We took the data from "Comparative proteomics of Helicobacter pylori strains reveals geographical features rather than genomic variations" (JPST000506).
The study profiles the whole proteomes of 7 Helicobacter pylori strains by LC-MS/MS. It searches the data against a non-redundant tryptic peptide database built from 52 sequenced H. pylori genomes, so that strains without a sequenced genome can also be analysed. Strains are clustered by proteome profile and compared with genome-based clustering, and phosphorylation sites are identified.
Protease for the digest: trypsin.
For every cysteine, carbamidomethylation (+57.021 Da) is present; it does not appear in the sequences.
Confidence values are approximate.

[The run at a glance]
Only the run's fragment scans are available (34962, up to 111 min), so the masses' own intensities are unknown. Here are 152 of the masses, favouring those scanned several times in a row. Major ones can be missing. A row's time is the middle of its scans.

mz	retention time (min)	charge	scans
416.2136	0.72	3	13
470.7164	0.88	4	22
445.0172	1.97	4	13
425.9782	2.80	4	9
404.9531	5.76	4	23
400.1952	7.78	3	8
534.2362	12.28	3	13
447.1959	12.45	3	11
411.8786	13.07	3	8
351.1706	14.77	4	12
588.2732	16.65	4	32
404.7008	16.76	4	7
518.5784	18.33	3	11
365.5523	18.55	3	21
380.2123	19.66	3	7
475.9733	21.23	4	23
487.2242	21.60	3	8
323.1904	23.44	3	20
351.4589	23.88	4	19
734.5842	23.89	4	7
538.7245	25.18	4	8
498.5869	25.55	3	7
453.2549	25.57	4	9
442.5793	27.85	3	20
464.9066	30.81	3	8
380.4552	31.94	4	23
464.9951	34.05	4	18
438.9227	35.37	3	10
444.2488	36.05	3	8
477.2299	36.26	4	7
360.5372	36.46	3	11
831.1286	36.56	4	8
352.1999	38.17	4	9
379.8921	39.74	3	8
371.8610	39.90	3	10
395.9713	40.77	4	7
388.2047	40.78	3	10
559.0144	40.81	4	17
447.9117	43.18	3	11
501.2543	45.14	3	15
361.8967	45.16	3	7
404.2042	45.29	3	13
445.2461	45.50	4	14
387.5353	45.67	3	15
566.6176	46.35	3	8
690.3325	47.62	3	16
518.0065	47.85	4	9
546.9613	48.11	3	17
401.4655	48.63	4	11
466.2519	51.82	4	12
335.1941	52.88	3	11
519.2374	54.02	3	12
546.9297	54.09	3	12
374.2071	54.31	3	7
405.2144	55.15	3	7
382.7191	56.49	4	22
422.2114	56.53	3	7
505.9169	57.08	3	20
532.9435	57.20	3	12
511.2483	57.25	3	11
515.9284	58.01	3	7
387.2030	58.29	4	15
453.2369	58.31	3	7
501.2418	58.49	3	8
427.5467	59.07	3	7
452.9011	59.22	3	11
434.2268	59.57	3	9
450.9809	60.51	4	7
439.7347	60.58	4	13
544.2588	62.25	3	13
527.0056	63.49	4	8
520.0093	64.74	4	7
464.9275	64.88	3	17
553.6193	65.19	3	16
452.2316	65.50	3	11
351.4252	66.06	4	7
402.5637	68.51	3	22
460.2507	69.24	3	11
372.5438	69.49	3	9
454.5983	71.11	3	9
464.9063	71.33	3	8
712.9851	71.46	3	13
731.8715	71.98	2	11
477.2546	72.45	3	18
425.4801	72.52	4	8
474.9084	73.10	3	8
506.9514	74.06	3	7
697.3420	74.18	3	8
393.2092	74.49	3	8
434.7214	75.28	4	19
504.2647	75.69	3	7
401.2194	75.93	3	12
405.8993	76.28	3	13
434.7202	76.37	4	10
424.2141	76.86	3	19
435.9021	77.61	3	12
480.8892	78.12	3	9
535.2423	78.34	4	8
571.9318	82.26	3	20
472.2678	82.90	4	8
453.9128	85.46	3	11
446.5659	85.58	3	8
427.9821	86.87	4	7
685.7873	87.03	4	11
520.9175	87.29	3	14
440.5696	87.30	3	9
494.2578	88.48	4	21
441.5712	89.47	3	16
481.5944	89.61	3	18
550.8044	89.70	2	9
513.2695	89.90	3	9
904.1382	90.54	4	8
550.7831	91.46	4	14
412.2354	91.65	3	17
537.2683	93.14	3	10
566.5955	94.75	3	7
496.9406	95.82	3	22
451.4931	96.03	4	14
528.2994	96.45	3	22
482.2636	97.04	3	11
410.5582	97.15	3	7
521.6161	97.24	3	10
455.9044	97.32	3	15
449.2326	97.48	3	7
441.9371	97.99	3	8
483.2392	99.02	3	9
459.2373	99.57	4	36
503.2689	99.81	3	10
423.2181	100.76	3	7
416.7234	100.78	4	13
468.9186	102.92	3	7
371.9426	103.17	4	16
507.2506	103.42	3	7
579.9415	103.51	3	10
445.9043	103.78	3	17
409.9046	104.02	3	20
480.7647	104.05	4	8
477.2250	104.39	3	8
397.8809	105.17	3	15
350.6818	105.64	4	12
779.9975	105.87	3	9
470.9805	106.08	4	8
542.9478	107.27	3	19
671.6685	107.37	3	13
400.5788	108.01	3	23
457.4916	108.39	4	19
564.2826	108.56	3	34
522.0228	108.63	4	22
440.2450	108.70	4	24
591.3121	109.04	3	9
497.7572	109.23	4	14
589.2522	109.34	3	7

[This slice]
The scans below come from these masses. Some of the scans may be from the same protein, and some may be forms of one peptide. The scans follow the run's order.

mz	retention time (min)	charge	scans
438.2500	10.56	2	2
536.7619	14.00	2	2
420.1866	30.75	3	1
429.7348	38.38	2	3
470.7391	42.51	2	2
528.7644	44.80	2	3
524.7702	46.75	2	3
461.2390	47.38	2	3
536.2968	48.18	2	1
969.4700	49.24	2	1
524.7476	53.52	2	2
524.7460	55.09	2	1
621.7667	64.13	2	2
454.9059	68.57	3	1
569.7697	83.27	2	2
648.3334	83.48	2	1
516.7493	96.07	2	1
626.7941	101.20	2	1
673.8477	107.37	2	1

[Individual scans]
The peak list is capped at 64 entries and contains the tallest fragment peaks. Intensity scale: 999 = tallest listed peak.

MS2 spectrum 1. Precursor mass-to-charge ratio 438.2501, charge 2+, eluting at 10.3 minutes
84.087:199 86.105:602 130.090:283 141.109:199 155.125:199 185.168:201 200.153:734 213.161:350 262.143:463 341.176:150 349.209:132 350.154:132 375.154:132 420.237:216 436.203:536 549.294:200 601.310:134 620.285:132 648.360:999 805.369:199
Putative IDs:
#1 NIVISSDK [99%]
Protein: Plasminogen-binding protein PgbB (pgbB, O25534)
Identified fragments:
262.143 → y2
436.203 → y4
549.294 → y5
648.360 → y6

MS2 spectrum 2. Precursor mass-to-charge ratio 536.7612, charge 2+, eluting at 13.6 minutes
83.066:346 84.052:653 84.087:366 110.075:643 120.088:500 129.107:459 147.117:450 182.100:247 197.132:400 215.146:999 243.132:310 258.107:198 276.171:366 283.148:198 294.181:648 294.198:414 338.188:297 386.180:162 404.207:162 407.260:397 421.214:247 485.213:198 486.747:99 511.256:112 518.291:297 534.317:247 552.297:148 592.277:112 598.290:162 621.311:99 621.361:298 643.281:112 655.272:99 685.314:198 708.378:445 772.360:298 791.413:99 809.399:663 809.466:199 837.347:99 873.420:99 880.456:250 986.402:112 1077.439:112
Putative IDs:
#1 QATSSLM[Oxidation]YR [90%]
Protein: Polyribonucleotide nucleotidyltransferase (pnp, A0ABD6QX23)
Identified fragments:
338.188 → y2
421.214 → y3-CH4SO
485.213 → y3
598.290 → y4
772.360 → y6
873.420 → y7

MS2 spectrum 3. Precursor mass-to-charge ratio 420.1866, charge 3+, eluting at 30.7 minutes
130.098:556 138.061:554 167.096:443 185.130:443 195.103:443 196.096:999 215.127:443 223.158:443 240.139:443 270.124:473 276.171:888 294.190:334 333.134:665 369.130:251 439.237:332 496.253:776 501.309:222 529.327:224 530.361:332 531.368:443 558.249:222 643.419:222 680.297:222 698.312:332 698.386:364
Putative IDs:
#1 AMNPM[Oxidation]SDGYTR [60%]
#2 AM[Oxidation]NPMSDGYTR [30%]
Protein: Large ribosomal subunit assembly factor BipA (bipA, O25225)
Identified fragments for the leading candidate:
276.171 → y2
439.237 → y3
496.253 → y4
680.297 → y6-H2O
698.312 → y6

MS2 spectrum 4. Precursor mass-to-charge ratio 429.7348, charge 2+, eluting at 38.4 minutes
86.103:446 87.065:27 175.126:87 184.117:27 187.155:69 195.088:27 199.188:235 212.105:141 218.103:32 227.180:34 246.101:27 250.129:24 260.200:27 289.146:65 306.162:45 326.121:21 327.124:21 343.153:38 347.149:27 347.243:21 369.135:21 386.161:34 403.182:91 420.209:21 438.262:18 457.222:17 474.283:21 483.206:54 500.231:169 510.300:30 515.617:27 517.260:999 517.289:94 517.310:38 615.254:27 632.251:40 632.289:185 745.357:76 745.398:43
Putative IDs:
#1 ILDPNMR [99%]
Protein: Large ribosomal subunit assembly factor BipA (bipA, O25225)
Identified fragments:
212.105 → internal PN
227.180 → b2
306.162 → y2
403.182 → y3-NH3
420.209 → y3
500.231 → y4-NH3
517.260 → y4
615.254 → y5-NH3
632.289 → y5
745.357 → y6

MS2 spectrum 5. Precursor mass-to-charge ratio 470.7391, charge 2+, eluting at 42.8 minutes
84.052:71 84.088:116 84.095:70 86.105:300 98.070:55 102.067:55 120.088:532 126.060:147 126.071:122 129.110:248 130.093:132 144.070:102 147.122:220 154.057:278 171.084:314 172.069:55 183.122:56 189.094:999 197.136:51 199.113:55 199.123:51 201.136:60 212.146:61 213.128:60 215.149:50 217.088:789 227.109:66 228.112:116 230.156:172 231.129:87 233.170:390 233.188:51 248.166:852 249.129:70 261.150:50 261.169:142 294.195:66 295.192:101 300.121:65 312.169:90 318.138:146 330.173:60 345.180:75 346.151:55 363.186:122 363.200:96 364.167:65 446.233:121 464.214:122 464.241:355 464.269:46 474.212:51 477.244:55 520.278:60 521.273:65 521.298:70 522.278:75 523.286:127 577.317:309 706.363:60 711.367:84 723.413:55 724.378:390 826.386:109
Putative IDs:
#1 SEFLTDTK [90%]
Protein: Large ribosomal subunit assembly factor BipA (bipA, O25225)
Identified fragments:
345.180 → y3-H2O
363.186 → y3
446.233 → y4-H2O
464.241 → y4
477.244 → b4
577.317 → y5
706.363 → y6-H2O
724.378 → y6

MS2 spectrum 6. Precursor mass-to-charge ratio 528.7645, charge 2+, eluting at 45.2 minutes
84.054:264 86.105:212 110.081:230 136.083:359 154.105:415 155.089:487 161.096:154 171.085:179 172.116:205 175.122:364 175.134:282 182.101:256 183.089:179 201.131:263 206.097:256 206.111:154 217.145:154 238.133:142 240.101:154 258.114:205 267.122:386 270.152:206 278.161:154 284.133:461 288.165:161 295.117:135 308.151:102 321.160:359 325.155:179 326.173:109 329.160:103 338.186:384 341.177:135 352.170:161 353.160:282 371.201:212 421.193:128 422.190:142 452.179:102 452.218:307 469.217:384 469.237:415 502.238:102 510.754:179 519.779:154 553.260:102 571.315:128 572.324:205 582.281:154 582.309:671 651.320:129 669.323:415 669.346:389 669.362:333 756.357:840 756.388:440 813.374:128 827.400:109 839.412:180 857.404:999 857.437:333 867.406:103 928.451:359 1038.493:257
Relative to scan 2, this peptide measures about 15.99 Da lighter. Shared peaks include scan 2's y2. Moved by the same mass: scan 2's y3 to 469.217, y4 to 582.309, y6 to 756.357.
Putative IDs:
#1 QATSSLMYR [99%]
Protein: Polyribonucleotide nucleotidyltransferase (pnp, A0ABD6QX23)
Identified fragments:
321.160 → y2-NH3
326.173 → y5-H2O²⁺
338.186 → y2
469.217 → y3
582.309 → y4
651.320 → y5-H2O
669.346 → y5
756.357 → y6
839.412 → y7-H2O
857.404 → y7
928.451 → y8

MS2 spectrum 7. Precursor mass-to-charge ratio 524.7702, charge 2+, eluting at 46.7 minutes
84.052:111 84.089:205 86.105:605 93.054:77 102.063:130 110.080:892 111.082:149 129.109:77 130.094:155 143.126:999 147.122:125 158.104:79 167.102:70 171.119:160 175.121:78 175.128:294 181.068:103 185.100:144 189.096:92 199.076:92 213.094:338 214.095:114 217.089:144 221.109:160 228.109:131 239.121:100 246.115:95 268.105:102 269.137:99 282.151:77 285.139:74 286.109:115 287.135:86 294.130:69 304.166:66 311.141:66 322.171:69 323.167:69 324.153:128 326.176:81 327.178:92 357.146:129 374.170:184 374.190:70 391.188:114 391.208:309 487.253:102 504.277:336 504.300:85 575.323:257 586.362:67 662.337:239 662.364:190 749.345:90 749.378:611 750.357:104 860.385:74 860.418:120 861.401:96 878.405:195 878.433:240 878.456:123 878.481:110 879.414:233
Putative IDs:
#1 GIESSALSER [99%]
Protein: Polyribonucleotide nucleotidyltransferase (pnp, A0ABD6QX23)
Identified fragments:
175.121 → y1
287.135 → y2-NH3
304.166 → y2
323.167 → y6-NH3²⁺
374.170 → y3-NH3
391.188 → y3
487.253 → y4-NH3
504.277 → y4
575.323 → y5
662.337 → y6
749.378 → y7
860.418 → y8-H2O
861.401 → y8-NH3
878.433 → y8

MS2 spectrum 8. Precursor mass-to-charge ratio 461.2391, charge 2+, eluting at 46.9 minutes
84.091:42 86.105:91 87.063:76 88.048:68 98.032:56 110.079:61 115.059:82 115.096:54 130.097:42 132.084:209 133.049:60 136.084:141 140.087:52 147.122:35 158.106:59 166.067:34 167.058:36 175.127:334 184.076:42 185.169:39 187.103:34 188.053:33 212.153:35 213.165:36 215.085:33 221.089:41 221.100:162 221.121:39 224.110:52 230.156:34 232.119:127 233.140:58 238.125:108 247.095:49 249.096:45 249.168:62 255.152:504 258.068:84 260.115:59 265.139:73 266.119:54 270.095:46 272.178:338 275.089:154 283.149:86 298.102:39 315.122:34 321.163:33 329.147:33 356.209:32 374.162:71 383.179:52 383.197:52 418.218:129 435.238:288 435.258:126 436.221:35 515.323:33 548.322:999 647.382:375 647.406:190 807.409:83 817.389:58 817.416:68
Putative IDs:
#1 NCVLYPR [95%]
Protein: UDP-3-O-acylglucosamine N-acyltransferase (lpxD, A0AB74KQY5)
Identified fragments:
435.238 → y3
548.322 → y4
647.382 → y5
807.409 → y6

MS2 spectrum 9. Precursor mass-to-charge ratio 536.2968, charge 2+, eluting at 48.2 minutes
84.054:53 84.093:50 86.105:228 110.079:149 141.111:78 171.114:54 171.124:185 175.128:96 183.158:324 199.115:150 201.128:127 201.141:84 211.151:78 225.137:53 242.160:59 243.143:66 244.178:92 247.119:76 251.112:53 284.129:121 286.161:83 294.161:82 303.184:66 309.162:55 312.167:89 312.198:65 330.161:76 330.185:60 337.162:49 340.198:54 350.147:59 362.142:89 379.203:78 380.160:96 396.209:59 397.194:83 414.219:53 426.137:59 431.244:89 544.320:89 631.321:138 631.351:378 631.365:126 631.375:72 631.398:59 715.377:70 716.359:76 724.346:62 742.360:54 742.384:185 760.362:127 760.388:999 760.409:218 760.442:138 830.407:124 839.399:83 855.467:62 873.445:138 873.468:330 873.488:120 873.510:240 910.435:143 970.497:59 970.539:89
Putative IDs:
#1 TPIESLQQR [99%]
Protein: Menaquinone biosynthesis decarboxylase (HK440_05885, A0AAE7AT75)
Identified fragments:
171.114 → a2
431.244 → y3
544.320 → y4
631.351 → y5
742.384 → y6-H2O
760.388 → y6
855.467 → y7-H2O
873.488 → y7
970.539 → y8

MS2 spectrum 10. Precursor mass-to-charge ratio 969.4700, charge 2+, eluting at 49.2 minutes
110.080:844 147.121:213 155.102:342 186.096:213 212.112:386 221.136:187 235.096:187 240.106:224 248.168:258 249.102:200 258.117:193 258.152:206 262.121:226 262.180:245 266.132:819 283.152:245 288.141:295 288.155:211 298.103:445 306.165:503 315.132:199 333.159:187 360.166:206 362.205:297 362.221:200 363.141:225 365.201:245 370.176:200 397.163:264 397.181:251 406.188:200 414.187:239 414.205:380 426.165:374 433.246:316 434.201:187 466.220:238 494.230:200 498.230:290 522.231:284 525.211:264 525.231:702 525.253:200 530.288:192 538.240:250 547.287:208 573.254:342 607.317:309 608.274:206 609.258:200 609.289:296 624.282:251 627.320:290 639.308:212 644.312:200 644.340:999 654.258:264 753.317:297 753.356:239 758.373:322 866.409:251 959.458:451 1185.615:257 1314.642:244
Putative IDs: no peptide assigned

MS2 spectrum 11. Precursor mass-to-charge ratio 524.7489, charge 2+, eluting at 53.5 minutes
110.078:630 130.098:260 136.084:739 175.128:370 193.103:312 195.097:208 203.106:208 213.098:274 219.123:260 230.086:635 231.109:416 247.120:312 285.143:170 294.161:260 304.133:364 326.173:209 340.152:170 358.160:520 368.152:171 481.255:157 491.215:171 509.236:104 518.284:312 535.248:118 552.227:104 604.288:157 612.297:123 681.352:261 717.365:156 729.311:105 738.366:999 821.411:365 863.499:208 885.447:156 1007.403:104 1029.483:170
Putative IDs:
#1 YM[Oxidation]GYLTER [90%]
Protein: Menaquinone biosynthesis decarboxylase (HK440_05885, A0AAE7AT75) (or a close relative)
Identified fragments:
518.284 → y4
681.352 → y5
738.366 → y6
821.411 → y7-CH4SO

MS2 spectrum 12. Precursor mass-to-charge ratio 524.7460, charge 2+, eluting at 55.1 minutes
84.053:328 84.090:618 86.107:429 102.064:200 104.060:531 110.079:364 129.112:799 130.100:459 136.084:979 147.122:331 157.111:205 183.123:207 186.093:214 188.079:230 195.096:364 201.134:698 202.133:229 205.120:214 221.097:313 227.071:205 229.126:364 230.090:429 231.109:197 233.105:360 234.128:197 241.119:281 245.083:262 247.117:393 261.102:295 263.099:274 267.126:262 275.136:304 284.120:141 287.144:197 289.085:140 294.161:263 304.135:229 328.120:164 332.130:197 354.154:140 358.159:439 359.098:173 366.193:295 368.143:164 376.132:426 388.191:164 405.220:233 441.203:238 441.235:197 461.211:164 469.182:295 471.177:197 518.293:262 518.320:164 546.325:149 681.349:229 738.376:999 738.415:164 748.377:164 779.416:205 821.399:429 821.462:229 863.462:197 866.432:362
Same precursor as scan 11, but 2 min later. The peaks in common include that scan's y4, y5 and y6.
Putative IDs:
#1 YM[Oxidation]GYLTER [90%]
Protein: Menaquinone biosynthesis decarboxylase (HK440_05885, A0AAE7AT75) (or a close relative)
Identified fragments:
129.112 → R immonium
518.293 → y4
681.349 → y5
738.376 → y6

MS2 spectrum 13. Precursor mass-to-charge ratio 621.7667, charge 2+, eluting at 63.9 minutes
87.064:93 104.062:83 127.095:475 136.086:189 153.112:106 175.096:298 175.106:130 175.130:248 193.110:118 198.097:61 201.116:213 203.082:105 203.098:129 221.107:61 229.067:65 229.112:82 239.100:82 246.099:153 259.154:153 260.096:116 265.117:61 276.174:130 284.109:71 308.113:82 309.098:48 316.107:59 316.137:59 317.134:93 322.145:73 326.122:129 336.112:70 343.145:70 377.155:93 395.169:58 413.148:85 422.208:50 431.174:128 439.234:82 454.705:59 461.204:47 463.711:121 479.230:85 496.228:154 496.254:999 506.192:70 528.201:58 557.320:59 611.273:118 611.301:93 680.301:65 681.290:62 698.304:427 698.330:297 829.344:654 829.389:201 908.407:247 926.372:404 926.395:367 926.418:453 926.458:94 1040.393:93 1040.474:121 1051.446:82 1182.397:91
Putative IDs:
#1 AMNPMSDGYTR [99%]
Protein: Large ribosomal subunit assembly factor BipA (bipA, O25225)
Identified fragments:
203.082 → b2
422.208 → y3-NH3
439.234 → y3
454.705 → y8-H2O²⁺
463.711 → y8²⁺
479.230 → y4-NH3
496.254 → y4
528.201 → b5-NH3
611.273 → y5
680.301 → y6-H2O
681.290 → y6-NH3
698.304 → y6
829.344 → y7
926.395 → y8

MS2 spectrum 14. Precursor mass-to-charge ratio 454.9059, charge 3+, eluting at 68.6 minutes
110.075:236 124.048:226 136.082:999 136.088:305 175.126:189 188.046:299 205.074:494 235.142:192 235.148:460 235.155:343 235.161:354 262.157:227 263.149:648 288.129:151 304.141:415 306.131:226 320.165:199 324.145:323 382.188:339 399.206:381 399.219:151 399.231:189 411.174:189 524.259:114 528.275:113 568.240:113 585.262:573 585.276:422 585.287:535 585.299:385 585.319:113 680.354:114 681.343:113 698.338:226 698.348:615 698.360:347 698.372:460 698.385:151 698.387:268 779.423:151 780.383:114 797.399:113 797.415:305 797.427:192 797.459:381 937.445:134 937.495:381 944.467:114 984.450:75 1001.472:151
Putative IDs:
#1 VYVGM[Oxidation]VIGEHSR [99%]
Protein: Large ribosomal subunit assembly factor BipA (bipA, O25225)
Identified fragments:
235.142 → a2
382.188 → y3-NH3
399.206 → y3
399.219 → y7²⁺
585.276 → y5
680.354 → y6-H2O
681.343 → y6-NH3
698.360 → y6
779.423 → y7-H2O
797.427 → y7
944.467 → y8
984.450 → y9-NH3

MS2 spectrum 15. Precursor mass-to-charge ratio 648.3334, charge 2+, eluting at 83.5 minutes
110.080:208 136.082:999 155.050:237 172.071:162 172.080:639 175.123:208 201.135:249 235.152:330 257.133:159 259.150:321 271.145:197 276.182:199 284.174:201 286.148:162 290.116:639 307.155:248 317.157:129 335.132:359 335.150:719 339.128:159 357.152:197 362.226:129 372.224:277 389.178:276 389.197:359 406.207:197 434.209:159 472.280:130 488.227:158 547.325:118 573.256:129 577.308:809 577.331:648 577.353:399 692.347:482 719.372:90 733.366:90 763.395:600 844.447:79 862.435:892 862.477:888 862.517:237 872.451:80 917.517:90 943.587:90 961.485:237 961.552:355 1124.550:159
Putative IDs:
#1 GNYVVADSTLTR [99%]
Protein: Cytochrome bc complex cytochrome b subunit (RGC53_03880, A0AAW8XF19)
Identified fragments:
172.071 → b2
335.132 → b3
372.224 → y3-NH3
406.207 → a4
434.209 → b4
472.280 → y4-H2O
577.331 → y5
692.347 → y6
763.395 → y7
844.447 → y8-H2O
862.477 → y8

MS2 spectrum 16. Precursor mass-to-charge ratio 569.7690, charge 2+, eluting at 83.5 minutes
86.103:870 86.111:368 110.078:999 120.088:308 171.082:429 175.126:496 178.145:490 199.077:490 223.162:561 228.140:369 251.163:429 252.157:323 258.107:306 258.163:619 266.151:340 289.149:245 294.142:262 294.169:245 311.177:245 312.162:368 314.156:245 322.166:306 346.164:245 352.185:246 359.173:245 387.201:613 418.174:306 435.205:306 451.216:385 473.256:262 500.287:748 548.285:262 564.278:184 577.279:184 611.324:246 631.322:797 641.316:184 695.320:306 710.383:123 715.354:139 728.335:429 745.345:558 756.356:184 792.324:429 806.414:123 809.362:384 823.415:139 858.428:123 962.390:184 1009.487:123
Putative IDs:
#1 ESLNM[Oxidation]IEMR [85%]
Protein: Polyribonucleotide nucleotidyltransferase (pnp, A0ABD6QX23)
Identified fragments:
418.174 → y3-NH3
435.205 → y3
548.285 → y4
631.322 → y5-CH4SO
695.320 → y5
809.362 → y6
1009.487 → y8

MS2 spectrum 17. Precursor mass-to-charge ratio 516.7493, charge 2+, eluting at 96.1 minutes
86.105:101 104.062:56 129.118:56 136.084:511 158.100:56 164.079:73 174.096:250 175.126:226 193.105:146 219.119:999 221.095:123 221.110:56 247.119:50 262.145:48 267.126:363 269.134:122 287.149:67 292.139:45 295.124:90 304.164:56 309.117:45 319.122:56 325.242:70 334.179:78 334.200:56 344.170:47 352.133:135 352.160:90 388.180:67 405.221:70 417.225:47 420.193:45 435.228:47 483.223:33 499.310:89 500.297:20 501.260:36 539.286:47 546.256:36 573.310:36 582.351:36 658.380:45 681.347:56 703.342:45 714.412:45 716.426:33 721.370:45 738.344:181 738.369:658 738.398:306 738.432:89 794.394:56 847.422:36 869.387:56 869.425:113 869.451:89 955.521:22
Putative IDs:
#1 YMGYLTER [98%]
Protein: Menaquinone biosynthesis decarboxylase (HK440_05885, A0AAE7AT75) (or a close relative)
Identified fragments:
304.164 → y2
352.133 → b3
388.180 → y3-NH3
501.260 → y4-NH3
681.347 → y5
738.369 → y6
869.425 → y7

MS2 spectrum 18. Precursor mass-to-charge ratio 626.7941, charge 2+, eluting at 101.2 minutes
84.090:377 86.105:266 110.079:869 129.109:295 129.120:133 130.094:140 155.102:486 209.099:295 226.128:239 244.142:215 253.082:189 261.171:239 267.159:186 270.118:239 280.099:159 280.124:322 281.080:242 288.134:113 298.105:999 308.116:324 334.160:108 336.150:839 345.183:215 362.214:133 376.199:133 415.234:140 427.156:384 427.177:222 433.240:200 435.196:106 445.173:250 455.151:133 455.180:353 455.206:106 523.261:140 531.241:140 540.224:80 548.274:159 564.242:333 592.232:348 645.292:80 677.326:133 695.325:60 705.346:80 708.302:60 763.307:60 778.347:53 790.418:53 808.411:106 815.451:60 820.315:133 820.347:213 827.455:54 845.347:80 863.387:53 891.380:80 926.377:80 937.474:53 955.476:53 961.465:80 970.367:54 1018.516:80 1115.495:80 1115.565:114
Putative IDs:
#1 HCFFIDATNK [99%]
Protein: Menaquinone biosynthesis decarboxylase (HK440_05885, A0AAE7AT75) (or a close relative)
Identified fragments:
345.183 → y3-NH3
415.234 → y4-H2O
427.156 → b3-H2O
433.240 → y4
445.173 → b3
531.241 → y5-NH3
548.274 → y5
564.242 → a4
592.232 → b4
790.418 → y7-H2O
808.411 → y7
820.347 → b6
863.387 → a7
891.380 → b7
937.474 → y8-H2O
955.476 → y8

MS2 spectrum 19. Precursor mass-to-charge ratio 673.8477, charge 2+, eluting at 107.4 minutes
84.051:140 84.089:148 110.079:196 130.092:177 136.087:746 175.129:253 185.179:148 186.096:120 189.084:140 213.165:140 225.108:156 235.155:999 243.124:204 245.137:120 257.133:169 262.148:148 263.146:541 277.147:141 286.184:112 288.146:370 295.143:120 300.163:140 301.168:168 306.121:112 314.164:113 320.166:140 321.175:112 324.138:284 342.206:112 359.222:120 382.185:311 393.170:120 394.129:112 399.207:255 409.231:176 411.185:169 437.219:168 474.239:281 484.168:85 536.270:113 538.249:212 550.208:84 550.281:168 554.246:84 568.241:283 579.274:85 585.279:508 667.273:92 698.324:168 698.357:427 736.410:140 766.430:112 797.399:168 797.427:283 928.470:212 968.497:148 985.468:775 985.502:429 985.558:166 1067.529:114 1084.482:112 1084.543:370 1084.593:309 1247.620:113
Compared with scan 14, the neutral mass is about 16.02 Da lighter. Shared peaks include scan 14's y3, y5, y6 and y7. Moved by the same mass: that scan's y8 to 928.470.
Putative IDs:
#1 VYVGMVIGEHSR [99%]
Protein: Large ribosomal subunit assembly factor BipA (bipA, O25225)
Identified fragments:
262.148 → y2
382.185 → y3-NH3
399.207 → y3
568.241 → y5-NH3
585.279 → y5
698.357 → y6
797.427 → y7
928.470 → y8
985.502 → y9
1067.529 → b10-H2O
1084.543 → y10
1247.620 → y11

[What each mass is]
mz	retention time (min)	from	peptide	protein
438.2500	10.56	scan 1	NIVISSDK	pgbB
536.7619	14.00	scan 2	QATSSLM[Oxidation]YR	pnp
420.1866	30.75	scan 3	AMNPM[Oxidation]SDGYTR (site uncertain)	bipA
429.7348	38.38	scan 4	ILDPNMR	bipA
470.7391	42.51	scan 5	SEFLTDTK	bipA
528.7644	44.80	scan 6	QATSSLMYR	pnp
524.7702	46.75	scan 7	GIESSALSER	pnp
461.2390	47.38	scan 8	NCVLYPR	lpxD
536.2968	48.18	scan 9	TPIESLQQR	Menaquinone biosynthesis decarboxylase (A0AAE7AT75)
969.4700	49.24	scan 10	not assigned	-
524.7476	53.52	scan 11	YM[Oxidation]GYLTER	Menaquinone biosynthesis decarboxylase (A0AAE7AT75) (or a close relative)
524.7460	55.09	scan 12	YM[Oxidation]GYLTER	Menaquinone biosynthesis decarboxylase (A0AAE7AT75) (or a close relative)
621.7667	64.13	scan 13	AMNPMSDGYTR	bipA
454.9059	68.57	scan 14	VYVGM[Oxidation]VIGEHSR	bipA
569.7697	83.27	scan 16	ESLNM[Oxidation]IEMR	pnp
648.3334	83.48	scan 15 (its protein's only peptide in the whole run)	GNYVVADSTLTR	Cytochrome bc complex cytochrome b subunit (A0AAW8XF19) (rests on one peptide)
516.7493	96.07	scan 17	YMGYLTER	Menaquinone biosynthesis decarboxylase (A0AAE7AT75) (or a close relative)
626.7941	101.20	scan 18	HCFFIDATNK	Menaquinone biosynthesis decarboxylase (A0AAE7AT75) (or a close relative)
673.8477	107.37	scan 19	VYVGMVIGEHSR	bipA

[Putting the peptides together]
- Scans 2, 6, 7 and 16: 3 peptides of Polyribonucleotide nucleotidyltransferase (pnp, A0ABD6QX23). These scans cover residues 23-31, 180-188 and 260-269 of its 688 residues.
- Scans 3, 4, 5, 13, 14 and 19: 4 peptides of Large ribosomal subunit assembly factor BipA (bipA, O25225). These scans cover residues 426-436, 451-458, 515-526 and 588-594 of its 599 residues.
- Scans 9, 11, 12, 17 and 18: 3 peptides of Menaquinone biosynthesis decarboxylase (HK440_05885, A0AAE7AT75). These scans cover residues 81-89, 326-333 and 554-563 of its 616 residues. 2 of the peptides could also come from a close relative.